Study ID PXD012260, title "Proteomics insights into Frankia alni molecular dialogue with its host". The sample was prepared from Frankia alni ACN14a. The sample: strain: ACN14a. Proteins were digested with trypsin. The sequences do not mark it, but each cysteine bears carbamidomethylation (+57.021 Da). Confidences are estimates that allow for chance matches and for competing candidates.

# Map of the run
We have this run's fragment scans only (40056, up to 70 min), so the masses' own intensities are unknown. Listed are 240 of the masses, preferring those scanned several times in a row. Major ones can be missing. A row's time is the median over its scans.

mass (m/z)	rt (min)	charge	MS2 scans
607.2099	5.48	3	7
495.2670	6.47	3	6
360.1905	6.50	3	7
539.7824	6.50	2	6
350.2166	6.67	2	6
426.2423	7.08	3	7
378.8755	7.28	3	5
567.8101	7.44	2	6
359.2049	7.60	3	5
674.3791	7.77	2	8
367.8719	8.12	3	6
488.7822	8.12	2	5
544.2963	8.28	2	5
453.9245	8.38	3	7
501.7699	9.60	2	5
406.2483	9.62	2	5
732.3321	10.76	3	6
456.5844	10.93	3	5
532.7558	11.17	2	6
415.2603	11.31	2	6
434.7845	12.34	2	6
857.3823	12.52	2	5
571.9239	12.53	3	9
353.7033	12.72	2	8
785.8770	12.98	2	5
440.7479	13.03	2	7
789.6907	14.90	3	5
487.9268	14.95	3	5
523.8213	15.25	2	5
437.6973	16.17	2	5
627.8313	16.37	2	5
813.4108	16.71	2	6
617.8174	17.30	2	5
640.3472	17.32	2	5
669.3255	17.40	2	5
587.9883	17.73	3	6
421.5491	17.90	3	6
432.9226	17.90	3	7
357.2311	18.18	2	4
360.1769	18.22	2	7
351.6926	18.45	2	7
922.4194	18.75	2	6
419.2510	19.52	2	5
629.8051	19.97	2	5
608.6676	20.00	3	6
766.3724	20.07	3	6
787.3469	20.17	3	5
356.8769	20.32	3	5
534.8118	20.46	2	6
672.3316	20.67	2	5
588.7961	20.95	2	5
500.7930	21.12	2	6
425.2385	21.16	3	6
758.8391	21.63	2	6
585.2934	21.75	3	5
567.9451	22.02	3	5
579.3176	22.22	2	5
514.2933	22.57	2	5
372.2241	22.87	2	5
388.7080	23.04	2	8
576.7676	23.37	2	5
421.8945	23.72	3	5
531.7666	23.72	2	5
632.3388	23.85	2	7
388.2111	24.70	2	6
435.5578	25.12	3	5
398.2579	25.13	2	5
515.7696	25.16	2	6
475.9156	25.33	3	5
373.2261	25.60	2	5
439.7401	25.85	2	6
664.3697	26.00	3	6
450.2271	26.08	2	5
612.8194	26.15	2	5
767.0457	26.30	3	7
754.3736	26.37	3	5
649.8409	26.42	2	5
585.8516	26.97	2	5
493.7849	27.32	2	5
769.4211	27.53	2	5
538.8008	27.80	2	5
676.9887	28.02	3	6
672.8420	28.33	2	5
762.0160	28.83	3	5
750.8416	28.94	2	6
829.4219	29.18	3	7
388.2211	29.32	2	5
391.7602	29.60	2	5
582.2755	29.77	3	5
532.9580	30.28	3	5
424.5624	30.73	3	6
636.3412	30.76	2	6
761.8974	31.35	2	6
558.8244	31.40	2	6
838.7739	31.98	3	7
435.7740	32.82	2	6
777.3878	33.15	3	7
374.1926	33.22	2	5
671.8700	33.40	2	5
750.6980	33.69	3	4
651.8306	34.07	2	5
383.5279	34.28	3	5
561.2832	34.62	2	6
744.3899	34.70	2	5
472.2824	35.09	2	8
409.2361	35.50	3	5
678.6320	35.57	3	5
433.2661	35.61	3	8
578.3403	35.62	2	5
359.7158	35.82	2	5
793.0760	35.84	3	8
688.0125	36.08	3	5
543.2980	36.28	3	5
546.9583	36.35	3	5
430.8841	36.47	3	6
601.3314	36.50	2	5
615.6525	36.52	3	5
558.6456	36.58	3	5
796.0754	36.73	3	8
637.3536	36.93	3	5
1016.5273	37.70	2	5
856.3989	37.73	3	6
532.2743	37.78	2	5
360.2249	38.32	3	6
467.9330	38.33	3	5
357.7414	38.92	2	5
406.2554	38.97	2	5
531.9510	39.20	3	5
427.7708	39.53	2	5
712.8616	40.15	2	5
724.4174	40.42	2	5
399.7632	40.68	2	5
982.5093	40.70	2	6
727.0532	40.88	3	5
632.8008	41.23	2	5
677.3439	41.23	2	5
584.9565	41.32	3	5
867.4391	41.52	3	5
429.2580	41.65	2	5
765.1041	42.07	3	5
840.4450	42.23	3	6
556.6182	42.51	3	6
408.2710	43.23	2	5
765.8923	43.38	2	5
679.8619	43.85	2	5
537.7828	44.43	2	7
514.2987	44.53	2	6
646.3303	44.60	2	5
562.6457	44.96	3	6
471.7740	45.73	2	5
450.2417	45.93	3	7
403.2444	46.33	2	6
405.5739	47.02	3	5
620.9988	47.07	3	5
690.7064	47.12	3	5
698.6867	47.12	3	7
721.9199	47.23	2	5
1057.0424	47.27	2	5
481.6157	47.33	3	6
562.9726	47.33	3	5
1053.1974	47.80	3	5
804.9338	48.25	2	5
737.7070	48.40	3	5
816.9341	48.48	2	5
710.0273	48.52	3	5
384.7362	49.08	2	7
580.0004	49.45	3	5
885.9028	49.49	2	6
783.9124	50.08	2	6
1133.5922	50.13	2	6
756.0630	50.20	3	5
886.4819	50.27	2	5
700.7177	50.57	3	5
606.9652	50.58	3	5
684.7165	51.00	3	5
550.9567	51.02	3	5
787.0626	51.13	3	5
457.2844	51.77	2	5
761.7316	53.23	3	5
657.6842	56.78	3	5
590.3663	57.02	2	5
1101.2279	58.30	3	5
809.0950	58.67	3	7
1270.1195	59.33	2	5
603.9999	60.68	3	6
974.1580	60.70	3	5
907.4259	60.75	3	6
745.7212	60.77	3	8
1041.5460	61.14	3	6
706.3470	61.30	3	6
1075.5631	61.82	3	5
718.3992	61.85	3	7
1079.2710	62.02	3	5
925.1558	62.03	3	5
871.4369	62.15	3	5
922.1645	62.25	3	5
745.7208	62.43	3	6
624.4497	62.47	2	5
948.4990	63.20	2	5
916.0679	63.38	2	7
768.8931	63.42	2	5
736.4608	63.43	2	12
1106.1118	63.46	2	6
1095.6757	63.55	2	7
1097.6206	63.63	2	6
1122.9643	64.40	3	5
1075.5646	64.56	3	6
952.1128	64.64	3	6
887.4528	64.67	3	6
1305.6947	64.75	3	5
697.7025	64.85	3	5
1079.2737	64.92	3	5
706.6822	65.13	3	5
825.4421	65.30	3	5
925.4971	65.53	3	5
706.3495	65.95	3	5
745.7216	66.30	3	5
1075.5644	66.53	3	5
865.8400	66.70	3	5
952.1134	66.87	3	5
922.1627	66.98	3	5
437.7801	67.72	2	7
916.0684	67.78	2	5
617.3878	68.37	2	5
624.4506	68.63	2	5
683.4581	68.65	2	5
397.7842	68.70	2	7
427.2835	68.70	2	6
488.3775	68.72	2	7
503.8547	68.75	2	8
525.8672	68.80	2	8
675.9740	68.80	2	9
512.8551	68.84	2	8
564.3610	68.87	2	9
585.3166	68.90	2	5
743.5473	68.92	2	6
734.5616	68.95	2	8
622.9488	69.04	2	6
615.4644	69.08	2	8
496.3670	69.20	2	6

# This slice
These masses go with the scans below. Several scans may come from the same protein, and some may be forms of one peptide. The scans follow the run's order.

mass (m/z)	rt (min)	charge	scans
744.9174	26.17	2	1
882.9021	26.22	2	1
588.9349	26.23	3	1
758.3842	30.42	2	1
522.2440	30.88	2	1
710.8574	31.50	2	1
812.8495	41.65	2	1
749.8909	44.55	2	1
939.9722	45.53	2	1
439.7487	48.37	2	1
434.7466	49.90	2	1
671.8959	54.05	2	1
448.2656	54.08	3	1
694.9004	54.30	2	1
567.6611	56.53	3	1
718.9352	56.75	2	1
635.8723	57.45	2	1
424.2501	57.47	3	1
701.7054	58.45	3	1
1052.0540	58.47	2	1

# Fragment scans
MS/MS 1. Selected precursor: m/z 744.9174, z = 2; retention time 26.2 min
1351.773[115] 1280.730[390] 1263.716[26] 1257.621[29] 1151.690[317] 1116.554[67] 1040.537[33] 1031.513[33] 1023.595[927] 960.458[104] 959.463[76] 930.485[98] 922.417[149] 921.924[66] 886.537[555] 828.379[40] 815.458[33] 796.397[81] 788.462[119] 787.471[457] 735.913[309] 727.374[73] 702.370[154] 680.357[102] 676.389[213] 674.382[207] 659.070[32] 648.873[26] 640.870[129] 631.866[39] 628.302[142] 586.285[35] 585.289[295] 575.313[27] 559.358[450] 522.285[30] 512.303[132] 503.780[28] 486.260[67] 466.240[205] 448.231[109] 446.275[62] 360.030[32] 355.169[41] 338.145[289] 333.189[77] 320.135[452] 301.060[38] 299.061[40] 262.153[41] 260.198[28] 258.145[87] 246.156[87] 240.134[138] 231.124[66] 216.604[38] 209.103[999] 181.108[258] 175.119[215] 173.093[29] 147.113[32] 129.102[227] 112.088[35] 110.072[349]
Rank 1: HAEKHVIDLIASR
ID confidence: 99%
Source protein: NDP-hexose 3-C-methyltransferase protein (FRAAL6253, Q0RCE9)
Annotation:
1351.773[115][y12] 1280.730[390][y11] 1263.716[26][y11-NH3] 1257.621[29][unknown] 1151.690[317][y10] 1116.554[67][unknown] 1040.537[33][unknown] 1031.513[33][unknown] 1023.595[927][y9] 960.458[104][unknown] 959.463[76][unknown] 930.485[98][b8] 922.417[149][unknown] 921.924[66][unknown] 886.537[555][y8] 828.379[40][unknown] 815.458[33][b7] 796.397[81][unknown] 788.462[119][unknown] 787.471[457][y7] 735.913[309][prec-H2O²⁺] 727.374[73][unknown] 702.370[154][b6] 680.357[102][unknown] 676.389[213][y12²⁺] 674.382[207][y6] 659.070[32][unknown] 648.873[26][unknown] 640.870[129][y11²⁺] 631.866[39][y11-H2O²⁺] 628.302[142][unknown] 586.285[35][unknown] 585.289[295][b5-H2O] 575.313[27][unknown] 559.358[450][y5] 522.285[30][b9²⁺] 512.303[132][y9²⁺] 503.780[28][unknown] 486.260[67][unknown] 466.240[205][b4] 448.231[109][b4-H2O] 446.275[62][y4] 360.030[32][unknown] 355.169[41][unknown] 338.145[289][b3] 333.189[77][y3] 320.135[452][b3-H2O] 301.060[38][unknown] 299.061[40][unknown] 262.153[41][y2] 260.198[28][unknown] 258.145[87][int. EK] 246.156[87][unknown] 240.134[138][int. EK-H2O] 231.124[66][unknown] 216.604[38][unknown] 209.103[999][b2] 181.108[258][a2] 175.119[215][y1] 173.093[29][unknown] 147.113[32][unknown] 129.102[227][unknown] 112.088[35][immonium R-NH3] 110.072[349][immonium H]

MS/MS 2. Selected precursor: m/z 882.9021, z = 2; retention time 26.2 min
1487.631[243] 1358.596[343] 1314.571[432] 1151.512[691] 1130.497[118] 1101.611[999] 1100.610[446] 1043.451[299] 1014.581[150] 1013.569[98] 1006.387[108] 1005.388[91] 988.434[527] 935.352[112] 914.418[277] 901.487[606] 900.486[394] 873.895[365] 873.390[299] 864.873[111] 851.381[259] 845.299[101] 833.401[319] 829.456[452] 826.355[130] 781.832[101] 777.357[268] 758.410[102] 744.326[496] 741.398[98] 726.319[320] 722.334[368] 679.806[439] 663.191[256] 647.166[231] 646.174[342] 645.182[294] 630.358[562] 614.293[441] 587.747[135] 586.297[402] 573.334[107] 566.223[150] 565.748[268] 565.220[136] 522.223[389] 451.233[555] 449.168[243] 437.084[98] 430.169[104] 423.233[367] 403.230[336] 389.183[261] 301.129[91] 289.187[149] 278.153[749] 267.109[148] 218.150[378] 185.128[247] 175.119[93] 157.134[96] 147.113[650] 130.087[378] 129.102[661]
Rank 1: IAEHYYHESIDEMK
ID confidence: 99%
Source protein: Bacterioferritin (bfrA, Q70Z03)
Annotation:
1487.631[243][b12] 1358.596[343][b11] 1314.571[432][y10] 1151.512[691][y9] 1130.497[118][b9] 1101.611[999][unknown] 1100.610[446][unknown] 1043.451[299][b8] 1014.581[150][unknown] 1013.569[98][unknown] 1006.387[108][unknown] 1005.388[91][unknown] 988.434[527][y8] 935.352[112][unknown] 914.418[277][b7] 901.487[606][unknown] 900.486[394][unknown] 873.895[365][prec-H2O²⁺] 873.390[299][unknown] 864.873[111][unknown] 851.381[259][y7] 845.299[101][unknown] 833.401[319][unknown] 829.456[452][unknown] 826.355[130][y13²⁺] 781.832[101][y12-H2O²⁺] 777.357[268][b6] 758.410[102][unknown] 744.326[496][b12²⁺] 741.398[98][unknown] 726.319[320][y11²⁺] 722.334[368][y6] 679.806[439][b11²⁺] 663.191[256][unknown] 647.166[231][unknown] 646.174[342][unknown] 645.182[294][unknown] 630.358[562][unknown] 614.293[441][b5] 587.747[135][unknown] 586.297[402][a5] 573.334[107][unknown] 566.223[150][unknown] 565.748[268][b9²⁺] 565.220[136][unknown] 522.223[389][y4] 451.233[555][b4] 449.168[243][unknown] 437.084[98][unknown] 430.169[104][unknown] 423.233[367][a4] 403.230[336][unknown] 389.183[261][y3-H2O] 301.129[91][int. HY] 289.187[149][unknown] 278.153[749][y2] 267.109[148][int. EH] 218.150[378][unknown] 185.128[247][b2] 175.119[93][unknown] 157.134[96][a2] 147.113[650][y1] 130.087[378][y1-NH3] 129.102[661][y1-H2O]

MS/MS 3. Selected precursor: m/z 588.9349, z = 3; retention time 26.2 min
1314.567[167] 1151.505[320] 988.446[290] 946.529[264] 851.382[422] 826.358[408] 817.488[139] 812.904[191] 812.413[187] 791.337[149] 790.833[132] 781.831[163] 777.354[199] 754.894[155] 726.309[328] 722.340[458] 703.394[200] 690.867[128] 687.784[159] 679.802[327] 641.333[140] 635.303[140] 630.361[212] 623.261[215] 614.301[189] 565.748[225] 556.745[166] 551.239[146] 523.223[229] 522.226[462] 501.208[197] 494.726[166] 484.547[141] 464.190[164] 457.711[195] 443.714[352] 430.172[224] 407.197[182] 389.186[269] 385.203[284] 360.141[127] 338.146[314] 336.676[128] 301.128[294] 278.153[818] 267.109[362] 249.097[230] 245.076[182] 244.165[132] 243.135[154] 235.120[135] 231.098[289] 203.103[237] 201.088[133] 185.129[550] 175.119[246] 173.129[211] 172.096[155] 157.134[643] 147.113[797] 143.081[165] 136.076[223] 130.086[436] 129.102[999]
The same neutral mass as scan 2, at another charge and at about the same time. The peaks in common include that scan's y4, y6, y7, y8, y9, y10, y11²⁺ and y13²⁺.
Rank 1: IAEHYYHESIDEMK
ID confidence: 99%
Source protein: Bacterioferritin (bfrA, Q70Z03)
Annotation:
1314.567[167][y10] 1151.505[320][y9] 988.446[290][y8] 946.529[264][unknown] 851.382[422][y7] 826.358[408][y13²⁺] 817.488[139][unknown] 812.904[191][unknown] 812.413[187][unknown] 791.337[149][y12²⁺ iso1] 790.833[132][y12²⁺] 781.831[163][y12-H2O²⁺] 777.354[199][b6] 754.894[155][unknown] 726.309[328][y11²⁺] 722.340[458][y6] 703.394[200][unknown] 690.867[128][unknown] 687.784[159][unknown] 679.802[327][b11²⁺] 641.333[140][unknown] 635.303[140][y5] 630.361[212][unknown] 623.261[215][unknown] 614.301[189][b5] 565.748[225][b9²⁺] 556.745[166][b9-H2O²⁺] 551.239[146][y13³⁺] 523.223[229][unknown] 522.226[462][y4] 501.208[197][int. AEHY] 494.726[166][y8²⁺] 484.547[141][y11³⁺] 464.190[164][int. HYY] 457.711[195][b7²⁺] 443.714[352][unknown] 430.172[224][int. EHY] 407.197[182][y3] 389.186[269][b6²⁺] 385.203[284][unknown] 360.141[127][unknown] 338.146[314][int. AEH] 336.676[128][unknown] 301.128[294][int. HY] 278.153[818][y2] 267.109[362][int. EH] 249.097[230][int. EH-H2O] 245.076[182][int. DE] 244.165[132][unknown] 243.135[154][unknown] 235.120[135][unknown] 231.098[289][unknown] 203.103[237][unknown] 201.088[133][int. AE] 185.129[550][b2] 175.119[246][unknown] 173.129[211][unknown] 172.096[155][unknown] 157.134[643][a2] 147.113[797][y1] 143.081[165][unknown] 136.076[223][immonium Y] 130.086[436][y1-NH3] 129.102[999][y1-H2O]

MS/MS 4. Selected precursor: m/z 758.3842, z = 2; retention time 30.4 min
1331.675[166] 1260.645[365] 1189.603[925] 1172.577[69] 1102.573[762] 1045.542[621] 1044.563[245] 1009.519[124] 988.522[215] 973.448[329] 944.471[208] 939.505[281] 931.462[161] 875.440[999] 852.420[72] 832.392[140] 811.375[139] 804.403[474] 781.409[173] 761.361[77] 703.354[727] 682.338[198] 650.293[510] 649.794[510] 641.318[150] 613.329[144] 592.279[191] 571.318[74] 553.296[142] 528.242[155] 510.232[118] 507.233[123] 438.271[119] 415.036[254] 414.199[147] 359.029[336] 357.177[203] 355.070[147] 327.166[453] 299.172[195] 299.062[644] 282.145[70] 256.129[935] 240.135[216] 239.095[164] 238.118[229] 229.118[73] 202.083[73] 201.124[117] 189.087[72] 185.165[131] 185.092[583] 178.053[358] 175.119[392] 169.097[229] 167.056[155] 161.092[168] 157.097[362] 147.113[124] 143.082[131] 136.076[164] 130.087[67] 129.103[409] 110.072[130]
Rank 1: SPAASGGIATPVTACR
ID confidence: 99%
Source protein: NDP-hexose 3-C-methyltransferase protein (FRAAL6253, Q0RCE9)
Annotation:
1331.675[166][y14] 1260.645[365][y13] 1189.603[925][y12] 1172.577[69][y12-NH3] 1102.573[762][y11] 1045.542[621][y10] 1044.563[245][unknown] 1009.519[124][b12] 988.522[215][y9] 973.448[329][unknown] 944.471[208][unknown] 939.505[281][unknown] 931.462[161][unknown] 875.440[999][y8] 852.420[72][unknown] 832.392[140][unknown] 811.375[139][unknown] 804.403[474][y7] 781.409[173][unknown] 761.361[77][unknown] 703.354[727][y6] 682.338[198][unknown] 650.293[510][unknown] 649.794[510][unknown] 641.318[150][b8] 613.329[144][a8] 592.279[191][unknown] 571.318[74][unknown] 553.296[142][unknown] 528.242[155][b7] 510.232[118][b7-H2O] 507.233[123][y4] 438.271[119][unknown] 415.036[254][unknown] 414.199[147][b5] 359.029[336][unknown] 357.177[203][unknown] 355.070[147][unknown] 327.166[453][b4] 299.172[195][a4] 299.062[644][unknown] 282.145[70][unknown] 256.129[935][b3] 240.135[216][int. PAA] 239.095[164][unknown] 238.118[229][b3-H2O] 229.118[73][unknown] 202.083[73][int. SGG] 201.124[117][int. VT] 189.087[72][unknown] 185.165[131][unknown] 185.092[583][b2] 178.053[358][unknown] 175.119[392][y1] 169.097[229][int. PA] 167.056[155][unknown] 161.092[168][unknown] 157.097[362][a2] 147.113[124][unknown] 143.082[131][int. AA] 136.076[164][unknown] 130.087[67][unknown] 129.103[409][unknown] 110.072[130][unknown]

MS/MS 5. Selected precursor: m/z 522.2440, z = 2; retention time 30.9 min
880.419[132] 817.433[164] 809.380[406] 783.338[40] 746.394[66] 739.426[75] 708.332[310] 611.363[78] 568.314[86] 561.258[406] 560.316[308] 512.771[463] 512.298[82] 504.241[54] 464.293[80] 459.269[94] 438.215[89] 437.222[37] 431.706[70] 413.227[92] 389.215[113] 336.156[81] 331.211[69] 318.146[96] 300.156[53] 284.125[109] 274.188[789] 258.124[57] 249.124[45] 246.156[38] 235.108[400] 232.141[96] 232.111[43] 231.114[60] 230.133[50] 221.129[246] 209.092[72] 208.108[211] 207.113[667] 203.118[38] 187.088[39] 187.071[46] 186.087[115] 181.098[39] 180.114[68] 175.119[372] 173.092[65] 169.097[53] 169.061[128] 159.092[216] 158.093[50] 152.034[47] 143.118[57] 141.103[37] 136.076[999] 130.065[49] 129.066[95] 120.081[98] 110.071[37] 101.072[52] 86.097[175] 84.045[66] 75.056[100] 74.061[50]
Rank 1: YATFGDDVR
ID confidence: 99%
Source protein: NDP-hexose 3-C-methyltransferase protein (FRAAL6253, Q0RCE9)
Annotation:
880.419[132][y8] 817.433[164][unknown] 809.380[406][y7] 783.338[40][unknown] 746.394[66][unknown] 739.426[75][unknown] 708.332[310][y6] 611.363[78][unknown] 568.314[86][unknown] 561.258[406][y5] 560.316[308][unknown] 512.771[463][unknown] 512.298[82][unknown] 504.241[54][y4] 464.293[80][unknown] 459.269[94][unknown] 438.215[89][unknown] 437.222[37][unknown] 431.706[70][y8-H2O²⁺] 413.227[92][unknown] 389.215[113][y3] 336.156[81][b3] 331.211[69][unknown] 318.146[96][b3-H2O] 300.156[53][unknown] 284.125[109][unknown] 274.188[789][y2] 258.124[57][unknown] 249.124[45][int. TF] 246.156[38][unknown] 235.108[400][b2] 232.141[96][unknown] 232.111[43][unknown] 231.114[60][int. TF-H2O] 230.133[50][unknown] 221.129[246][int. TF-CO] 209.092[72][unknown] 208.108[211][unknown] 207.113[667][a2] 203.118[38][unknown] 187.088[39][unknown] 187.071[46][unknown] 186.087[115][unknown] 181.098[39][unknown] 180.114[68][unknown] 175.119[372][y1] 173.092[65][int. AT] 169.097[53][unknown] 169.061[128][unknown] 159.092[216][unknown] 158.093[50][y1-NH3] 152.034[47][unknown] 143.118[57][unknown] 141.103[37][unknown] 136.076[999][immonium Y] 130.065[49][unknown] 129.066[95][unknown] 120.081[98][immonium F] 110.071[37][unknown] 101.072[52][unknown] 86.097[175][unknown] 84.045[66][unknown] 75.056[100][unknown] 74.061[50][immonium T]
Probably co-isolated: GQGADPADLQVVTHR, 3+, precursor 521.93. Ions: 186.087 b2, 413.227 y3, 512.298 y4, 611.363 y5, 739.426 y6

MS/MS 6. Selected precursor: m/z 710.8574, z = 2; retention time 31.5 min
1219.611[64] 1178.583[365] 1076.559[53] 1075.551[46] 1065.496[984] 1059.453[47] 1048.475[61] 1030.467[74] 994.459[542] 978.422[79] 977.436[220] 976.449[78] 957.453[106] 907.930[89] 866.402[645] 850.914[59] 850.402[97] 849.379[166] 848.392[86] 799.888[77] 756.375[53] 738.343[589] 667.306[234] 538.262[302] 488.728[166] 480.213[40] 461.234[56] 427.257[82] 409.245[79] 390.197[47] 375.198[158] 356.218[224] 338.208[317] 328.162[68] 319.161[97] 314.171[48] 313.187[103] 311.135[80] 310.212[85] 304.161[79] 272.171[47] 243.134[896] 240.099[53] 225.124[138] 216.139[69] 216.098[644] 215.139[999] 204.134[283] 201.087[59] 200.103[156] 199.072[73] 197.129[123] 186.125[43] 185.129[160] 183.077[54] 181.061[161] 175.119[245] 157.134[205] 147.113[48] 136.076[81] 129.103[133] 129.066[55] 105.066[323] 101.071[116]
Rank 1: EIIAQQAEYAER
ID confidence: 99%
Source protein: NDP-hexose 3-C-methyltransferase protein (FRAAL6253, Q0RCE9)
Annotation:
1219.611[64][unknown] 1178.583[365][y10] 1076.559[53][unknown] 1075.551[46][unknown] 1065.496[984][y9] 1059.453[47][unknown] 1048.475[61][y9-NH3] 1030.467[74][unknown] 994.459[542][y8] 978.422[79][unknown] 977.436[220][y8-NH3] 976.449[78][y8-H2O] 957.453[106][unknown] 907.930[89][unknown] 866.402[645][y7] 850.914[59][unknown] 850.402[97][unknown] 849.379[166][y7-NH3] 848.392[86][y7-H2O] 799.888[77][unknown] 756.375[53][unknown] 738.343[589][y6] 667.306[234][y5] 538.262[302][y4] 488.728[166][y8-H2O²⁺] 480.213[40][unknown] 461.234[56][unknown] 427.257[82][b4] 409.245[79][b4-H2O] 390.197[47][unknown] 375.198[158][y3] 356.218[224][b3] 338.208[317][b3-H2O] 328.162[68][int. AQQ] 319.161[97][unknown] 314.171[48][unknown] 313.187[103][int. IAQ] 311.135[80][unknown] 310.212[85][unknown] 304.161[79][y2] 272.171[47][unknown] 243.134[896][b2] 240.099[53][unknown] 225.124[138][b2-H2O] 216.139[69][unknown] 216.098[644][unknown] 215.139[999][a2] 204.134[283][unknown] 201.087[59][int. AE] 200.103[156][int. AQ] 199.072[73][unknown] 197.129[123][unknown] 186.125[43][unknown] 185.129[160][int. IA] 183.077[54][int. AE-H2O] 181.061[161][unknown] 175.119[245][y1] 157.134[205][int. IA-CO] 147.113[48][unknown] 136.076[81][immonium Y] 129.103[133][unknown] 129.066[55][unknown] 105.066[323][unknown] 101.071[116][immonium Q]
Probably co-isolated: SQVDTSYQGSPDRFVAADGK, 3+, precursor 710.00. Ions: 147.113 y1, 204.134 y2, 216.098 b2, 319.161 y3, 390.197 y4, 461.234 y5, 1075.551 y10, 1219.611 y12

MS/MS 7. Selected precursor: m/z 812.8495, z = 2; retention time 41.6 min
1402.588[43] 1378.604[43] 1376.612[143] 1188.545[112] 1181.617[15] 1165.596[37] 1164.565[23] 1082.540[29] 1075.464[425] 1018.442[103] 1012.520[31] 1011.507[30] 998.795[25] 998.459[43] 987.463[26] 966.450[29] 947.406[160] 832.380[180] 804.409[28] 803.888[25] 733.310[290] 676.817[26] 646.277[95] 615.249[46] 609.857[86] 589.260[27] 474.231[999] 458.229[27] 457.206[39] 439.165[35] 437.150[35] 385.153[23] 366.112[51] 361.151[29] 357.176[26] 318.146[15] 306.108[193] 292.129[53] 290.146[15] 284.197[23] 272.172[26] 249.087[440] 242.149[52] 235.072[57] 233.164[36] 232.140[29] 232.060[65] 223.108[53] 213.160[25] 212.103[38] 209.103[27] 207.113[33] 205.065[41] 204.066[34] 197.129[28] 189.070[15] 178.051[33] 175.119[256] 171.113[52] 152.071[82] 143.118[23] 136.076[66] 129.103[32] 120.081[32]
Rank 1: not identified

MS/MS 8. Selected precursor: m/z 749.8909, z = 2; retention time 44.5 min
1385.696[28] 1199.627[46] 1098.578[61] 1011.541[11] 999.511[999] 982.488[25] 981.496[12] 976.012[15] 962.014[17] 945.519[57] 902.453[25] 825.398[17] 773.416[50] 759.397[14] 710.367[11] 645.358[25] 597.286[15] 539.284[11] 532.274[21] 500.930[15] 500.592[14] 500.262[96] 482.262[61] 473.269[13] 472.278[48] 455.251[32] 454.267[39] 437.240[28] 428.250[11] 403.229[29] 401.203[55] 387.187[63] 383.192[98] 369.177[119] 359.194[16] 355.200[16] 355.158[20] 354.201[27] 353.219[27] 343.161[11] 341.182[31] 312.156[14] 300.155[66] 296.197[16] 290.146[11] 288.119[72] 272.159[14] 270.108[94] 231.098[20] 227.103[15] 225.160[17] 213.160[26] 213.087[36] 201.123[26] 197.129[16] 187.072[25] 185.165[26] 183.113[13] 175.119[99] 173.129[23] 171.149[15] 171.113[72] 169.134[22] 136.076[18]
Rank 1: IGETVPEQLEIDR
ID confidence: 99%
Source protein: Bacterioferritin (bfrA, Q70Z03)
Annotation:
1385.696[28][y12] 1199.627[46][y10] 1098.578[61][y9] 1011.541[11][unknown] 999.511[999][y8] 982.488[25][y8-NH3] 981.496[12][y8-H2O] 976.012[15][unknown] 962.014[17][unknown] 945.519[57][unknown] 902.453[25][y7] 825.398[17][unknown] 773.416[50][y6] 759.397[14][unknown] 710.367[11][unknown] 645.358[25][y5] 597.286[15][int. PEQLE] 539.284[11][unknown] 532.274[21][y4] 500.930[15][unknown] 500.592[14][unknown] 500.262[96][unknown] 482.262[61][b5-H2O] 473.269[13][unknown] 472.278[48][unknown] 455.251[32][unknown] 454.267[39][unknown] 437.240[28][unknown] 428.250[11][unknown] 403.229[29][y3] 401.203[55][b4] 387.187[63][int. GETV] 383.192[98][b4-H2O] 369.177[119][unknown] 359.194[16][unknown] 355.200[16][unknown] 355.158[20][unknown] 354.201[27][unknown] 353.219[27][unknown] 343.161[11][unknown] 341.182[31][unknown] 312.156[14][unknown] 300.155[66][b3] 296.197[16][unknown] 290.146[11][y2] 288.119[72][int. GET] 272.159[14][a3] 270.108[94][int. GET-H2O] 231.098[20][int. ET] 227.103[15][int. PE] 225.160[17][unknown] 213.160[26][unknown] 213.087[36][int. ET-H2O] 201.123[26][int. TV] 197.129[16][int. VP] 187.072[25][int. GE] 185.165[26][unknown] 183.113[13][int. TV-H2O] 175.119[99][y1] 173.129[23][int. TV-CO] 171.149[15][unknown] 171.113[72][b2] 169.134[22][int. VP-CO] 136.076[18][unknown]

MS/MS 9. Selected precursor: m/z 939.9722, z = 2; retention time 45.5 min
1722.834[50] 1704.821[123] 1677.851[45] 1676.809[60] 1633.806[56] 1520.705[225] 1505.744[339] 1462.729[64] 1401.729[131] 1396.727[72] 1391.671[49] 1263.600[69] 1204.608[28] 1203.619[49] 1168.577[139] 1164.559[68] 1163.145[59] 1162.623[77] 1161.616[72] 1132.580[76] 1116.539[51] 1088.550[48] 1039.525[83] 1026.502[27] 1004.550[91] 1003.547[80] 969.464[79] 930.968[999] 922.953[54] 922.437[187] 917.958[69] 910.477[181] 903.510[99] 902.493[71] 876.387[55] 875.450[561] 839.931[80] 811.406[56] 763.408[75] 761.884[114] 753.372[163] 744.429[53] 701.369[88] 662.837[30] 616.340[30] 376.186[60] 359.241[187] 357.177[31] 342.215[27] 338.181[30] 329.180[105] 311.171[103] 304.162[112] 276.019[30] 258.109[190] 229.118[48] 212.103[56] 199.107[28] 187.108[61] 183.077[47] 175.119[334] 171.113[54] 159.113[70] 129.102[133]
Rank 1: EAGVPTREEFFGAELAR
ID confidence: 99%
Source protein: NDP-hexose 3-C-methyltransferase protein (FRAAL6253, Q0RCE9)
Annotation:
1722.834[50][unknown] 1704.821[123][b16] 1677.851[45][unknown] 1676.809[60][unknown] 1633.806[56][b15] 1520.705[225][b14] 1505.744[339][y13-NH3] 1462.729[64][unknown] 1401.729[131][unknown] 1396.727[72][unknown] 1391.671[49][b13] 1263.600[69][b11] 1204.608[28][unknown] 1203.619[49][unknown] 1168.577[139][y10] 1164.559[68][unknown] 1163.145[59][unknown] 1162.623[77][unknown] 1161.616[72][unknown] 1132.580[76][unknown] 1116.539[51][b10] 1088.550[48][unknown] 1039.525[83][y9] 1026.502[27][unknown] 1004.550[91][unknown] 1003.547[80][unknown] 969.464[79][b9] 930.968[999][prec-H2O²⁺] 922.953[54][unknown] 922.437[187][unknown] 917.958[69][unknown] 910.477[181][y8] 903.510[99][unknown] 902.493[71][unknown] 876.387[55][unknown] 875.450[561][y16²⁺] 839.931[80][y15²⁺] 811.406[56][unknown] 763.408[75][y7] 761.884[114][y13²⁺] 753.372[163][y13-NH3²⁺] 744.429[53][unknown] 701.369[88][unknown] 662.837[30][y11²⁺] 616.340[30][y6] 376.186[60][unknown] 359.241[187][y3] 357.177[31][b4] 342.215[27][y3-NH3] 338.181[30][unknown] 329.180[105][a4] 311.171[103][unknown] 304.162[112][unknown] 276.019[30][unknown] 258.109[190][b3] 229.118[48][unknown] 212.103[56][unknown] 199.107[28][int. PT] 187.108[61][unknown] 183.077[47][b2-H2O] 175.119[334][y1] 171.113[54][int. PT-CO] 159.113[70][unknown] 129.102[133][unknown]

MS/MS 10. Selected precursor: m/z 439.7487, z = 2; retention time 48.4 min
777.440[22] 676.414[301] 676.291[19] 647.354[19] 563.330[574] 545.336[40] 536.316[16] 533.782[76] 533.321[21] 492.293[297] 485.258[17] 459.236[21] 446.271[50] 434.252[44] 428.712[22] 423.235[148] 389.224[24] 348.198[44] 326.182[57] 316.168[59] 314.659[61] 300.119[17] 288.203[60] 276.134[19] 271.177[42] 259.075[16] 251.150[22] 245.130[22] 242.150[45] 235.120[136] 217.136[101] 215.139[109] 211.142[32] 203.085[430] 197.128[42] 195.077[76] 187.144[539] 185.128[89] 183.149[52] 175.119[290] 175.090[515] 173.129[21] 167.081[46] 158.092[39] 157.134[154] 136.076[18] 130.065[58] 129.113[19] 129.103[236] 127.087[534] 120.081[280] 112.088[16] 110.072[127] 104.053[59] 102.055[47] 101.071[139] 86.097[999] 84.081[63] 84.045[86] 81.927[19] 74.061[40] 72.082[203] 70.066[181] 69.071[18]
Rank 1: AMIAGFLR
ID confidence: 99%
Source protein: TetR family transcriptional regulator (FRAAL1955, Q0RPC8)
Annotation:
777.440[22][unknown] 676.414[301][y6] 676.291[19][unknown] 647.354[19][unknown] 563.330[574][y5] 545.336[40][unknown] 536.316[16][unknown] 533.782[76][unknown] 533.321[21][unknown] 492.293[297][y4] 485.258[17][unknown] 459.236[21][unknown] 446.271[50][unknown] 434.252[44][unknown] 428.712[22][unknown] 423.235[148][unknown] 389.224[24][unknown] 348.198[44][unknown] 326.182[57][unknown] 316.168[59][b3] 314.659[61][unknown] 300.119[17][unknown] 288.203[60][y2] 276.134[19][int. AGF] 271.177[42][y2-NH3] 259.075[16][unknown] 251.150[22][unknown] 245.130[22][int. MI] 242.150[45][int. IAG] 235.120[136][unknown] 217.136[101][int. MI-CO] 215.139[109][unknown] 211.142[32][unknown] 203.085[430][b2] 197.128[42][unknown] 195.077[76][unknown] 187.144[539][unknown] 185.128[89][int. IA] 183.149[52][unknown] 175.119[290][y1] 175.090[515][a2] 173.129[21][unknown] 167.081[46][unknown] 158.092[39][y1-NH3] 157.134[154][int. IA-CO] 136.076[18][unknown] 130.065[58][unknown] 129.113[19][immonium R] 129.103[236][unknown] 127.087[534][unknown] 120.081[280][immonium F] 112.088[16][immonium R-NH3] 110.072[127][unknown] 104.053[59][immonium M] 102.055[47][unknown] 101.071[139][unknown] 86.097[999][immonium L/I] 84.081[63][unknown] 84.045[86][unknown] 81.927[19][unknown] 74.061[40][unknown] 72.082[203][unknown] 70.066[181][unknown] 69.071[18][unknown]

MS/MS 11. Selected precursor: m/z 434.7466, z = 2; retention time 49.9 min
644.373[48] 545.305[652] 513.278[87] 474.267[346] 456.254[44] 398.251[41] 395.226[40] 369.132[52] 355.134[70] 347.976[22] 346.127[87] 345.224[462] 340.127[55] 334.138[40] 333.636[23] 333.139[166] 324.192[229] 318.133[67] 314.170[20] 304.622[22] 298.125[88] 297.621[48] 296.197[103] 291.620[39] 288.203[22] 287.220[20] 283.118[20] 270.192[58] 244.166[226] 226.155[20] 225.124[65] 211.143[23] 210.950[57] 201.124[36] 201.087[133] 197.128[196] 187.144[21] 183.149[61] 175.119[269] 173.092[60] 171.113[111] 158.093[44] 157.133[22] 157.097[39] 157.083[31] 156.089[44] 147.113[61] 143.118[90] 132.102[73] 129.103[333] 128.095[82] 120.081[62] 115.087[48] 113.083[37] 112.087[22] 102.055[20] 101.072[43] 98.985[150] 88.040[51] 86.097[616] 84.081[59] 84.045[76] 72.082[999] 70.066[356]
Rank 1: (-17.03)-QLVAEGLR
ID confidence: 99%
Source protein: NDP-hexose 3-C-methyltransferase protein (FRAAL6253, Q0RCE9)
Annotation:
644.373[48][y6] 545.305[652][y5] 513.278[87][unknown] 474.267[346][y4] 456.254[44][y4-H2O] 398.251[41][unknown] 395.226[40][b4] 369.132[52][unknown] 355.134[70][unknown] 347.976[22][unknown] 346.127[87][unknown] 345.224[462][y3] 340.127[55][unknown] 334.138[40][unknown] 333.636[23][unknown] 333.139[166][unknown] 324.192[229][b3] 318.133[67][unknown] 314.170[20][unknown] 304.622[22][unknown] 298.125[88][unknown] 297.621[48][unknown] 296.197[103][a3] 291.620[39][unknown] 288.203[22][y2] 287.220[20][unknown] 283.118[20][unknown] 270.192[58][y2-H2O] 244.166[226][unknown] 226.155[20][unknown] 225.124[65][b2] 211.143[23][unknown] 210.950[57][unknown] 201.124[36][unknown] 201.087[133][int. AE] 197.128[196][a2] 187.144[21][unknown] 183.149[61][unknown] 175.119[269][y1] 173.092[60][int. AE-CO] 171.113[111][int. VA] 158.093[44][y1-NH3] 157.133[22][unknown] 157.097[39][unknown] 157.083[31][unknown] 156.089[44][unknown] 147.113[61][unknown] 143.118[90][int. VA-CO] 132.102[73][unknown] 129.103[333][unknown] 128.095[82][unknown] 120.081[62][unknown] 115.087[48][unknown] 113.083[37][unknown] 112.087[22][immonium R-NH3] 102.055[20][immonium E] 101.072[43][immonium Q] 98.985[150][unknown] 88.040[51][unknown] 86.097[616][immonium L/I] 84.081[59][unknown] 84.045[76][a1] 72.082[999][immonium V] 70.066[356][unknown]

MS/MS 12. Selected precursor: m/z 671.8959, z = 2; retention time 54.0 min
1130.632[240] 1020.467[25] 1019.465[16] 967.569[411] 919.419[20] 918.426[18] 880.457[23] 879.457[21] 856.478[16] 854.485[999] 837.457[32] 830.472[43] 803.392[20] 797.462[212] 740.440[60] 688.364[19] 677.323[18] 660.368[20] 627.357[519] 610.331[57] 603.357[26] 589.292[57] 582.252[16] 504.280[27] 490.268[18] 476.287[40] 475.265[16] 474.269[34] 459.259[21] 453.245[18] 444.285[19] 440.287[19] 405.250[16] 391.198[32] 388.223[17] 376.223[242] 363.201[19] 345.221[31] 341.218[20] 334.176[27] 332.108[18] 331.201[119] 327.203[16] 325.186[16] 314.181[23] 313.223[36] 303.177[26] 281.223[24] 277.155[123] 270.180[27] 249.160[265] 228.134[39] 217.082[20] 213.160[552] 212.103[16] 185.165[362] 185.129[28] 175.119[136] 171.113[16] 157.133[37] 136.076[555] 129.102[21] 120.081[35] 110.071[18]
Rank 1: VLYLGGLPNLQR
ID confidence: 99%
Source protein: Bacterioferritin (bfrA, Q70Z03)
Annotation:
1130.632[240][y10] 1020.467[25][unknown] 1019.465[16][unknown] 967.569[411][y9] 919.419[20][unknown] 918.426[18][unknown] 880.457[23][unknown] 879.457[21][unknown] 856.478[16][unknown] 854.485[999][y8] 837.457[32][y8-NH3] 830.472[43][unknown] 803.392[20][unknown] 797.462[212][y7] 740.440[60][y6] 688.364[19][unknown] 677.323[18][unknown] 660.368[20][unknown] 627.357[519][y5] 610.331[57][y5-NH3] 603.357[26][b6] 589.292[57][unknown] 582.252[16][unknown] 504.280[27][unknown] 490.268[18][unknown] 476.287[40][unknown] 475.265[16][unknown] 474.269[34][unknown] 459.259[21][unknown] 453.245[18][int. PNLQ] 444.285[19][unknown] 440.287[19][unknown] 405.250[16][unknown] 391.198[32][int. YLGG] 388.223[17][unknown] 376.223[242][b3] 363.201[19][unknown] 345.221[31][unknown] 341.218[20][int. LGGL] 334.176[27][int. YLG] 332.108[18][unknown] 331.201[119][unknown] 327.203[16][unknown] 325.186[16][int. LPN] 314.181[23][unknown] 313.223[36][unknown] 303.177[26][y2] 281.223[24][unknown] 277.155[123][int. LY] 270.180[27][unknown] 249.160[265][int. LY-CO] 228.134[39][int. NL] 217.082[20][unknown] 213.160[552][b2] 212.103[16][int. PN] 185.165[362][a2] 185.129[28][unknown] 175.119[136][y1] 171.113[16][int. LG] 157.133[37][unknown] 136.076[555][immonium Y] 129.102[21][unknown] 120.081[35][unknown] 110.071[18][unknown]

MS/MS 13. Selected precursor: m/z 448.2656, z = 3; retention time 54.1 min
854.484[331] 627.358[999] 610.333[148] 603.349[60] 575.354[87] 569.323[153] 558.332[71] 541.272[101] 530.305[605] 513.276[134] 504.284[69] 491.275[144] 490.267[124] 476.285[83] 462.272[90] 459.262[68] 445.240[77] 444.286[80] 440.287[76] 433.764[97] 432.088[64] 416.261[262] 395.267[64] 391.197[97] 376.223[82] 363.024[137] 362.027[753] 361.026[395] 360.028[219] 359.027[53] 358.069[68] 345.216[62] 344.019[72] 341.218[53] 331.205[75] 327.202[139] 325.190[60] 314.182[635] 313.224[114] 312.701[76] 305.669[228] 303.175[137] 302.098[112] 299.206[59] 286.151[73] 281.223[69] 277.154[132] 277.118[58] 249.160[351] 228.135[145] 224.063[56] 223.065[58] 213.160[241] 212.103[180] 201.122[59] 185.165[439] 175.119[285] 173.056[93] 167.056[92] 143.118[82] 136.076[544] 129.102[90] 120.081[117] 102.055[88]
The same neutral mass as scan 12, at another charge and at about the same time. The peaks in common include that scan's b2, b3, b6, y1, y2, y5 and y8.
Rank 1: VLYLGGLPNLQR
ID confidence: 99%
Source protein: Bacterioferritin (bfrA, Q70Z03)
Annotation:
854.484[331][y8] 627.358[999][y5] 610.333[148][y5-NH3] 603.349[60][b6] 575.354[87][a6] 569.323[153][unknown] 558.332[71][unknown] 541.272[101][unknown] 530.305[605][y4] 513.276[134][y4-NH3] 504.284[69][unknown] 491.275[144][unknown] 490.267[124][unknown] 476.285[83][unknown] 462.272[90][unknown] 459.262[68][unknown] 445.240[77][unknown] 444.286[80][unknown] 440.287[76][unknown] 433.764[97][unknown] 432.088[64][unknown] 416.261[262][y3] 395.267[64][unknown] 391.197[97][int. YLGG] 376.223[82][b3] 363.024[137][unknown] 362.027[753][unknown] 361.026[395][unknown] 360.028[219][unknown] 359.027[53][unknown] 358.069[68][unknown] 345.216[62][unknown] 344.019[72][unknown] 341.218[53][int. LGGL] 331.205[75][unknown] 327.202[139][unknown] 325.190[60][int. LPN] 314.182[635][y5²⁺] 313.224[114][unknown] 312.701[76][unknown] 305.669[228][y5-NH3²⁺] 303.175[137][y2] 302.098[112][unknown] 299.206[59][unknown] 286.151[73][y2-NH3] 281.223[69][unknown] 277.154[132][int. LY] 277.118[58][unknown] 249.160[351][int. LY-CO] 228.135[145][int. NL] 224.063[56][unknown] 223.065[58][unknown] 213.160[241][b2] 212.103[180][int. PN] 201.122[59][unknown] 185.165[439][a2] 175.119[285][y1] 173.056[93][unknown] 167.056[92][unknown] 143.118[82][unknown] 136.076[544][immonium Y] 129.102[90][unknown] 120.081[117][unknown] 102.055[88][unknown]

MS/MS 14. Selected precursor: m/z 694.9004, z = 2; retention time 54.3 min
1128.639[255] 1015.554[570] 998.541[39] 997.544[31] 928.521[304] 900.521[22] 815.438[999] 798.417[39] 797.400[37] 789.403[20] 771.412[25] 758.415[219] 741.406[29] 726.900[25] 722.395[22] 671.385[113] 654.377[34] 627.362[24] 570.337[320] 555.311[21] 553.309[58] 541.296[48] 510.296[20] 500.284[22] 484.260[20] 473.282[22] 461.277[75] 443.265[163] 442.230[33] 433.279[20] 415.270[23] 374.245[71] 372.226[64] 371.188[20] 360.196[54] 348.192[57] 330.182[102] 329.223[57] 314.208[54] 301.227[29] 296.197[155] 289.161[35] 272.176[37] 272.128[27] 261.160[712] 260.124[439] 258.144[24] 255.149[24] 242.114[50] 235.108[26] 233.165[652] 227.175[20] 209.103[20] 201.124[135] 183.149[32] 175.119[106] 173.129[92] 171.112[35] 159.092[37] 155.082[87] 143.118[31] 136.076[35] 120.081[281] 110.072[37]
Rank 1: LFLSLGSTPIANR
ID confidence: 99%
Source protein: NDP-hexose 3-C-methyltransferase protein (FRAAL6253, Q0RCE9)
Annotation:
1128.639[255][y11] 1015.554[570][y10] 998.541[39][y10-H2O iso1] 997.544[31][y10-H2O] 928.521[304][y9] 900.521[22][unknown] 815.438[999][y8] 798.417[39][y8-NH3] 797.400[37][unknown] 789.403[20][unknown] 771.412[25][unknown] 758.415[219][y7] 741.406[29][unknown] 726.900[25][unknown] 722.395[22][unknown] 671.385[113][y6] 654.377[34][unknown] 627.362[24][unknown] 570.337[320][y5] 555.311[21][unknown] 553.309[58][y5-NH3] 541.296[48][unknown] 510.296[20][unknown] 500.284[22][unknown] 484.260[20][unknown] 473.282[22][y4] 461.277[75][b4] 443.265[163][b4-H2O] 442.230[33][unknown] 433.279[20][a4] 415.270[23][unknown] 374.245[71][b3] 372.226[64][unknown] 371.188[20][unknown] 360.196[54][y3] 348.192[57][int. FLS] 330.182[102][int. FLS-H2O] 329.223[57][unknown] 314.208[54][int. LSL] 301.227[29][unknown] 296.197[155][int. LSL-H2O] 289.161[35][y2] 272.176[37][unknown] 272.128[27][unknown] 261.160[712][b2] 260.124[439][unknown] 258.144[24][int. SLG] 255.149[24][unknown] 242.114[50][unknown] 235.108[26][unknown] 233.165[652][a2] 227.175[20][unknown] 209.103[20][unknown] 201.124[135][int. LS] 183.149[32][unknown] 175.119[106][y1] 173.129[92][int. LS-CO] 171.112[35][int. LG] 159.092[37][unknown] 155.082[87][unknown] 143.118[31][int. LG-CO] 136.076[35][unknown] 120.081[281][immonium F] 110.072[37][unknown]

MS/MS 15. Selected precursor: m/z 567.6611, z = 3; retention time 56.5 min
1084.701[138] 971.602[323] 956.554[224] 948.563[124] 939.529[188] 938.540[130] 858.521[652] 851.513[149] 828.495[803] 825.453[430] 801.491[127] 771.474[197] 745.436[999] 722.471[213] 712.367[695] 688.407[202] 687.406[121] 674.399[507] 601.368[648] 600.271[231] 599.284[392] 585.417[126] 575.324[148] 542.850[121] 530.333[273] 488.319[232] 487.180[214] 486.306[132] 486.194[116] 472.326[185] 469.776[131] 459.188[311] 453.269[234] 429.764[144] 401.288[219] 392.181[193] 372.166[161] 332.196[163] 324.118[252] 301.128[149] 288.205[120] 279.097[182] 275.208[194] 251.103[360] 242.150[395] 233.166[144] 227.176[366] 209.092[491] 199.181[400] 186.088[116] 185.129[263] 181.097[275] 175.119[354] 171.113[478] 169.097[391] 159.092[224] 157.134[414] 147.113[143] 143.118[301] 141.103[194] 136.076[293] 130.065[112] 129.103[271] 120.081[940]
Rank 1: QPDYLLLLAWNVKK
ID confidence: 99%
Source protein: NDP-hexose 3-C-methyltransferase protein (FRAAL6253, Q0RCE9)
Annotation:
1084.701[138][unknown] 971.602[323][y8] 956.554[224][b8] 948.563[124][unknown] 939.529[188][unknown] 938.540[130][b8-H2O] 858.521[652][y7] 851.513[149][unknown] 828.495[803][unknown] 825.453[430][b7-H2O] 801.491[127][unknown] 771.474[197][unknown] 745.436[999][y6] 722.471[213][unknown] 712.367[695][b6-H2O] 688.407[202][unknown] 687.406[121][unknown] 674.399[507][y5] 601.368[648][unknown] 600.271[231][b5-NH3] 599.284[392][b5-H2O] 585.417[126][unknown] 575.324[148][unknown] 542.850[121][y9²⁺] 530.333[273][unknown] 488.319[232][y4] 487.180[214][b4-NH3] 486.306[132][y8²⁺] 486.194[116][b4-H2O] 472.326[185][unknown] 469.776[131][unknown] 459.188[311][unknown] 453.269[234][unknown] 429.764[144][y7²⁺] 401.288[219][unknown] 392.181[193][int. DYL] 372.166[161][int. AWN] 332.196[163][unknown] 324.118[252][b3-NH3] 301.128[149][int. WN] 288.205[120][unknown] 279.097[182][int. DY] 275.208[194][y2] 251.103[360][int. DY-CO] 242.150[395][unknown] 233.166[144][unknown] 227.176[366][int. LL] 209.092[491][b2-NH3] 199.181[400][int. LL-CO] 186.088[116][unknown] 185.129[263][int. LA] 181.097[275][unknown] 175.119[354][unknown] 171.113[478][unknown] 169.097[391][unknown] 159.092[224][immonium W] 157.134[414][int. LA-CO] 147.113[143][y1] 143.118[301][unknown] 141.103[194][unknown] 136.076[293][immonium Y] 130.065[112][unknown] 129.103[271][y1-H2O] 120.081[940][unknown]

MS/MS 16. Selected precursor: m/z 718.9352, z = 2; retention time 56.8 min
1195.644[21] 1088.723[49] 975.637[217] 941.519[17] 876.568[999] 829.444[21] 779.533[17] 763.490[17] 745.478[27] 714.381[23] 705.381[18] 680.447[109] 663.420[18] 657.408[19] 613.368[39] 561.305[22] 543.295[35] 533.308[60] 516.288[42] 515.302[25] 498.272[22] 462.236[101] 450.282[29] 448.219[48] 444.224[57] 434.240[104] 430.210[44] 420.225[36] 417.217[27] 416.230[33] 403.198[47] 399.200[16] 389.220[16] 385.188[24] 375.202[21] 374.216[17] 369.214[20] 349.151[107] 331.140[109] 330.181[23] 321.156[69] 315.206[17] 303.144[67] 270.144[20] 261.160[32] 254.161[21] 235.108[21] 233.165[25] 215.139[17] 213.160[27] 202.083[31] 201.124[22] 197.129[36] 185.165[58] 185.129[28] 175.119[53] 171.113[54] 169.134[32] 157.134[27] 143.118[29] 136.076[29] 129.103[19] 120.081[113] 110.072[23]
Rank 1: GGSFIVPVPRPVVL
ID confidence: 90%
Source protein: NDP-hexose 3-C-methyltransferase protein (FRAAL6253, Q0RCE9)
Annotation:
1195.644[21][unknown] 1088.723[49][y10] 975.637[217][y9] 941.519[17][unknown] 876.568[999][y8] 829.444[21][unknown] 779.533[17][unknown] 763.490[17][unknown] 745.478[27][unknown] 714.381[23][unknown] 705.381[18][unknown] 680.447[109][y6] 663.420[18][y6-NH3] 657.408[19][unknown] 613.368[39][unknown] 561.305[22][b6] 543.295[35][b6-H2O] 533.308[60][a6] 516.288[42][unknown] 515.302[25][unknown] 498.272[22][unknown] 462.236[101][b5] 450.282[29][int. PVPR] 448.219[48][unknown] 444.224[57][b5-H2O] 434.240[104][a5] 430.210[44][unknown] 420.225[36][unknown] 417.217[27][unknown] 416.230[33][unknown] 403.198[47][unknown] 399.200[16][unknown] 389.220[16][unknown] 385.188[24][unknown] 375.202[21][unknown] 374.216[17][unknown] 369.214[20][unknown] 349.151[107][b4] 331.140[109][b4-H2O] 330.181[23][unknown] 321.156[69][a4] 315.206[17][unknown] 303.144[67][unknown] 270.144[20][unknown] 261.160[32][int. FI] 254.161[21][int. PR] 235.108[21][int. SF] 233.165[25][int. FI-CO] 215.139[17][unknown] 213.160[27][y2-H2O] 202.083[31][b3] 201.124[22][unknown] 197.129[36][int. VP] 185.165[58][unknown] 185.129[28][unknown] 175.119[53][unknown] 171.113[54][unknown] 169.134[32][int. VP-CO] 157.134[27][unknown] 143.118[29][unknown] 136.076[29][unknown] 129.103[19][unknown] 120.081[113][immonium F] 110.072[23][unknown]

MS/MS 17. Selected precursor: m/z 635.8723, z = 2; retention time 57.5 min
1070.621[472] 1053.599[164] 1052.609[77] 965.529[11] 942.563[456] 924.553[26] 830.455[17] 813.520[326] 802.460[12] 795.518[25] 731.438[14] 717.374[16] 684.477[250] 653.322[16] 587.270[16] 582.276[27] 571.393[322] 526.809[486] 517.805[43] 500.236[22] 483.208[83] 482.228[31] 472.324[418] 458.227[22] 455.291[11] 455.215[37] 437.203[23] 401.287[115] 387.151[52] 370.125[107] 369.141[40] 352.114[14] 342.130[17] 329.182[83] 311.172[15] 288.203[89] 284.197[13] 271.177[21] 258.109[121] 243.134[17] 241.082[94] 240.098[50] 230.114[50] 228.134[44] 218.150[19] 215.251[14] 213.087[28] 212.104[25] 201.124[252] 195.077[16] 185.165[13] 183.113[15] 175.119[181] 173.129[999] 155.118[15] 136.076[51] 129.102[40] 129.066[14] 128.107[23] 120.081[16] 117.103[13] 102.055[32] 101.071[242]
Rank 1: TVQEELVALLR
ID confidence: 99%
Source protein: NDP-hexose 3-C-methyltransferase protein (FRAAL6253, Q0RCE9)
Annotation:
1070.621[472][y9] 1053.599[164][y9-NH3] 1052.609[77][y9-H2O] 965.529[11][b9-H2O] 942.563[456][y8] 924.553[26][y8-H2O] 830.455[17][unknown] 813.520[326][y7] 802.460[12][unknown] 795.518[25][unknown] 731.438[14][unknown] 717.374[16][unknown] 684.477[250][y6] 653.322[16][unknown] 587.270[16][b5] 582.276[27][unknown] 571.393[322][y5] 526.809[486][y9-H2O²⁺] 517.805[43][unknown] 500.236[22][int. QEEL] 483.208[83][unknown] 482.228[31][unknown] 472.324[418][y4] 458.227[22][b4] 455.291[11][unknown] 455.215[37][unknown] 437.203[23][unknown] 401.287[115][y3] 387.151[52][int. QEE] 370.125[107][unknown] 369.141[40][int. QEE-H2O] 352.114[14][unknown] 342.130[17][unknown] 329.182[83][b3] 311.172[15][b3-H2O] 288.203[89][y2] 284.197[13][int. LVA] 271.177[21][y2-NH3] 258.109[121][int. QE] 243.134[17][int. EL] 241.082[94][unknown] 240.098[50][int. QE-H2O] 230.114[50][int. QE-CO] 228.134[44][int. VQ] 218.150[19][unknown] 215.251[14][unknown] 213.087[28][unknown] 212.104[25][unknown] 201.124[252][b2] 195.077[16][unknown] 185.165[13][unknown] 183.113[15][b2-H2O] 175.119[181][y1] 173.129[999][a2] 155.118[15][unknown] 136.076[51][unknown] 129.102[40][unknown] 129.066[14][unknown] 128.107[23][unknown] 120.081[16][unknown] 117.103[13][unknown] 102.055[32][immonium E] 101.071[242][immonium Q]

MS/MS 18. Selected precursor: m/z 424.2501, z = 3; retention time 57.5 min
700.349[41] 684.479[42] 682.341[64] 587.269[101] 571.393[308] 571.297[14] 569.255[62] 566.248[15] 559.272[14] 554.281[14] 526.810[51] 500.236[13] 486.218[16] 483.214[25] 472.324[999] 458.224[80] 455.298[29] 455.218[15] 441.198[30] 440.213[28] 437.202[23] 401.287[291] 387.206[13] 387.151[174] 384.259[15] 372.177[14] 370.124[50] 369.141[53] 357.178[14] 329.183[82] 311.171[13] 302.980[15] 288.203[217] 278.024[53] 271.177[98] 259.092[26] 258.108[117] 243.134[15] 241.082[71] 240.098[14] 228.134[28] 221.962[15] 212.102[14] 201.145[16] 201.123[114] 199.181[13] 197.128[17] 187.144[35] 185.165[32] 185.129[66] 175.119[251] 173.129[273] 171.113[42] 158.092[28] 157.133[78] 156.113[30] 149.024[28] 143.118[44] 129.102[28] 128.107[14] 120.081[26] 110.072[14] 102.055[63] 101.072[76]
The same neutral mass as scan 17, at another charge and at about the same time. Recurring here: that scan's b4, b5, y1, y2, y3, y4, y5 and y6.
Rank 1: TVQEELVALLR
ID confidence: 99%
Source protein: NDP-hexose 3-C-methyltransferase protein (FRAAL6253, Q0RCE9)
Annotation:
700.349[41][b6] 684.479[42][y6] 682.341[64][b6-H2O] 587.269[101][b5] 571.393[308][y5] 571.297[14][unknown] 569.255[62][b5-H2O] 566.248[15][unknown] 559.272[14][a5] 554.281[14][unknown] 526.810[51][y9-H2O²⁺] 500.236[13][int. QEEL] 486.218[16][int. VQEE] 483.214[25][unknown] 472.324[999][y4] 458.224[80][b4] 455.298[29][y4-NH3] 455.218[15][unknown] 441.198[30][b4-NH3] 440.213[28][b4-H2O] 437.202[23][unknown] 401.287[291][y3] 387.206[13][unknown] 387.151[174][int. QEE] 384.259[15][y3-NH3] 372.177[14][int. EEL] 370.124[50][unknown] 369.141[53][int. QEE-H2O] 357.178[14][int. VQE] 329.183[82][b3] 311.171[13][b3-H2O] 302.980[15][unknown] 288.203[217][y2] 278.024[53][unknown] 271.177[98][y2-NH3] 259.092[26][int. EE] 258.108[117][int. QE] 243.134[15][int. EL] 241.082[71][int. EE-H2O] 240.098[14][int. QE-H2O] 228.134[28][int. VQ] 221.962[15][unknown] 212.102[14][unknown] 201.145[16][y3²⁺] 201.123[114][b2] 199.181[13][unknown] 197.128[17][unknown] 187.144[35][unknown] 185.165[32][unknown] 185.129[66][int. AL] 175.119[251][y1] 173.129[273][a2] 171.113[42][int. VA] 158.092[28][y1-NH3] 157.133[78][int. AL-CO] 156.113[30][unknown] 149.024[28][unknown] 143.118[44][int. VA-CO] 129.102[28][unknown] 128.107[14][unknown] 120.081[26][unknown] 110.072[14][unknown] 102.055[63][immonium E] 101.072[76][immonium Q]

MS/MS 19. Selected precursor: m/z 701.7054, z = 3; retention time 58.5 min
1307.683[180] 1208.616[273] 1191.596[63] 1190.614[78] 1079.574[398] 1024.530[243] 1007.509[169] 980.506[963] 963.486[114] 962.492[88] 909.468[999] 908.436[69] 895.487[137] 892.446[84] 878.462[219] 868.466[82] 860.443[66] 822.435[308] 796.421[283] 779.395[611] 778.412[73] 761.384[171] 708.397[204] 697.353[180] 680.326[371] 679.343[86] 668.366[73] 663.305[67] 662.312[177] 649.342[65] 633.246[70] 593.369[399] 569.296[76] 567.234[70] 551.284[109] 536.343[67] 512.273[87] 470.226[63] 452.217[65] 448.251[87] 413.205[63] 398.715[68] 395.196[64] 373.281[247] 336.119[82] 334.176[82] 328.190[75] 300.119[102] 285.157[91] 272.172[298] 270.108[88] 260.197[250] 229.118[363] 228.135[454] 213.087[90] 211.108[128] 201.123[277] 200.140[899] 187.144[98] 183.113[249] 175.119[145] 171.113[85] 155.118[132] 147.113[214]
Rank 1: NLGPDSLVVEVASNDGYLLK
ID confidence: 99%
Source protein: NDP-hexose 3-C-methyltransferase protein (FRAAL6253, Q0RCE9)
Annotation:
1307.683[180][y12] 1208.616[273][y11] 1191.596[63][y11-NH3] 1190.614[78][y11-H2O] 1079.574[398][y10] 1024.530[243][b10] 1007.509[169][b10-NH3] 980.506[963][y9] 963.486[114][y9-NH3] 962.492[88][y9-H2O] 909.468[999][y8] 908.436[69][unknown] 895.487[137][b9] 892.446[84][y8-NH3] 878.462[219][b9-NH3] 868.466[82][unknown] 860.443[66][unknown] 822.435[308][y7] 796.421[283][b8] 779.395[611][b8-NH3] 778.412[73][b8-H2O] 761.384[171][unknown] 708.397[204][y6] 697.353[180][b7] 680.326[371][b7-NH3] 679.343[86][b7-H2O] 668.366[73][unknown] 663.305[67][unknown] 662.312[177][unknown] 649.342[65][unknown] 633.246[70][unknown] 593.369[399][y5] 569.296[76][unknown] 567.234[70][unknown] 551.284[109][unknown] 536.343[67][y4] 512.273[87][int. PDSLV] 470.226[63][unknown] 452.217[65][unknown] 448.251[87][unknown] 413.205[63][int. PDSL] 398.715[68][unknown] 395.196[64][unknown] 373.281[247][y3] 336.119[82][int. DGY] 334.176[82][int. GYL] 328.190[75][int. VVE] 300.119[102][int. PDS] 285.157[91][b3] 272.172[298][unknown] 270.108[88][int. GPD] 260.197[250][y2] 229.118[363][int. VE] 228.135[454][b2] 213.087[90][int. PD] 211.108[128][b2-NH3] 201.123[277][int. SL] 200.140[899][a2] 187.144[98][y3²⁺] 183.113[249][int. SL-H2O] 175.119[145][unknown] 171.113[85][int. LG] 155.118[132][unknown] 147.113[214][y1]

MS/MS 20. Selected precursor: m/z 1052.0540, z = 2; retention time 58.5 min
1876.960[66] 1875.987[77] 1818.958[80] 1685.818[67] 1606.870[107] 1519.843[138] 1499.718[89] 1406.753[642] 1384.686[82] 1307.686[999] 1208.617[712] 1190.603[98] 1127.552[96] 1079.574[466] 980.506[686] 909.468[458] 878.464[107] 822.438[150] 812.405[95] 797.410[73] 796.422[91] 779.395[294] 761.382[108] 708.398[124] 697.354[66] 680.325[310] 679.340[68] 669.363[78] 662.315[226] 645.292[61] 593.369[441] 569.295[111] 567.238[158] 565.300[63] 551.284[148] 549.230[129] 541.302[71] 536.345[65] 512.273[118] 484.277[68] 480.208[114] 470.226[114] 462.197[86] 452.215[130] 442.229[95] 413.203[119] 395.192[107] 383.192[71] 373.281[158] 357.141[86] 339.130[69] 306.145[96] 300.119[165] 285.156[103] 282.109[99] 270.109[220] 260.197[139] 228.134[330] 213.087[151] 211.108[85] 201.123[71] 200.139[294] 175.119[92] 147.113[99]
Same neutral mass as scan 19, at another charge and at about the same time. Shared peaks include scan 19's y5, y6, y7, y8, y9, y10, y11 and y12.
Rank 1: NLGPDSLVVEVASNDGYLLK
ID confidence: 99%
Source protein: NDP-hexose 3-C-methyltransferase protein (FRAAL6253, Q0RCE9)
Annotation:
1876.960[66][unknown] 1875.987[77][y18] 1818.958[80][y17] 1685.818[67][unknown] 1606.870[107][y15] 1519.843[138][y14] 1499.718[89][unknown] 1406.753[642][y13] 1384.686[82][unknown] 1307.686[999][y12] 1208.617[712][y11] 1190.603[98][y11-H2O] 1127.552[96][unknown] 1079.574[466][y10] 980.506[686][y9] 909.468[458][y8] 878.464[107][b9-NH3] 822.438[150][y7] 812.405[95][unknown] 797.410[73][unknown] 796.422[91][b8] 779.395[294][b8-NH3] 761.382[108][unknown] 708.398[124][y6] 697.354[66][b7] 680.325[310][b7-NH3] 679.340[68][b7-H2O] 669.363[78][unknown] 662.315[226][unknown] 645.292[61][unknown] 593.369[441][y5] 569.295[111][unknown] 567.238[158][b6-NH3] 565.300[63][unknown] 551.284[148][unknown] 549.230[129][unknown] 541.302[71][unknown] 536.345[65][y4] 512.273[118][int. PDSLV] 484.277[68][unknown] 480.208[114][b5-NH3] 470.226[114][unknown] 462.197[86][unknown] 452.215[130][unknown] 442.229[95][unknown] 413.203[119][int. PDSL] 395.192[107][unknown] 383.192[71][int. LGPD] 373.281[158][y3] 357.141[86][int. GPDS] 339.130[69][unknown] 306.145[96][unknown] 300.119[165][int. PDS] 285.156[103][b3] 282.109[99][int. PDS-H2O] 270.109[220][int. GPD] 260.197[139][y2] 228.134[330][b2] 213.087[151][int. PD] 211.108[85][b2-NH3] 201.123[71][int. SL] 200.139[294][a2] 175.119[92][unknown] 147.113[99][y1]

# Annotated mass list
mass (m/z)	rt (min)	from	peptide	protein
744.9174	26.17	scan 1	HAEKHVIDLIASR	NDP-hexose 3-C-methyltransferase protein (Q0RCE9)
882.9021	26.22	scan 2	IAEHYYHESIDEMK	bfrA
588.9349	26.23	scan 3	IAEHYYHESIDEMK	bfrA
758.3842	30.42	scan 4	SPAASGGIATPVTACR	NDP-hexose 3-C-methyltransferase protein (Q0RCE9)
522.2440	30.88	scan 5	YATFGDDVR	NDP-hexose 3-C-methyltransferase protein (Q0RCE9)
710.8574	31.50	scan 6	EIIAQQAEYAER	NDP-hexose 3-C-methyltransferase protein (Q0RCE9)
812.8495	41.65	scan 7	unassigned	-
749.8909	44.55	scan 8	IGETVPEQLEIDR	bfrA
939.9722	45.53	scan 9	EAGVPTREEFFGAELAR	NDP-hexose 3-C-methyltransferase protein (Q0RCE9)
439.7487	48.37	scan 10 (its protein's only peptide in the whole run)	AMIAGFLR	TetR family transcriptional regulator (Q0RPC8) (rests on one peptide)
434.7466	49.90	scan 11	(-17.03)-QLVAEGLR	NDP-hexose 3-C-methyltransferase protein (Q0RCE9)
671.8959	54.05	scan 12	VLYLGGLPNLQR	bfrA
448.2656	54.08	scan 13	VLYLGGLPNLQR	bfrA
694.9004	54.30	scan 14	LFLSLGSTPIANR	NDP-hexose 3-C-methyltransferase protein (Q0RCE9)
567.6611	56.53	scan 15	QPDYLLLLAWNVKK	NDP-hexose 3-C-methyltransferase protein (Q0RCE9)
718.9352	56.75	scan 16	GGSFIVPVPRPVVL	NDP-hexose 3-C-methyltransferase protein (Q0RCE9)
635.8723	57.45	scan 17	TVQEELVALLR	NDP-hexose 3-C-methyltransferase protein (Q0RCE9)
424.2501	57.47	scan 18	TVQEELVALLR	NDP-hexose 3-C-methyltransferase protein (Q0RCE9)
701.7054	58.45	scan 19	NLGPDSLVVEVASNDGYLLK	NDP-hexose 3-C-methyltransferase protein (Q0RCE9)
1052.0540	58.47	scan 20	NLGPDSLVVEVASNDGYLLK	NDP-hexose 3-C-methyltransferase protein (Q0RCE9)

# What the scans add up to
- Scans 1, 4, 5, 6, 9, 11, 14, 15, 16, 17, 18, 19 and 20: 11 peptides of NDP-hexose 3-C-methyltransferase protein (FRAAL6253, Q0RCE9). These scans cover residues 21-36, 45-57, 113-145, 169-193, 317-336 and 400-439 of its 439 residues.
- Scans 2, 3, 8, 12 and 13: 3 peptides of Bacterioferritin (bfrA, Q70Z03). These scans cover residues 42-55, 64-75 and 81-93 of its 160 residues.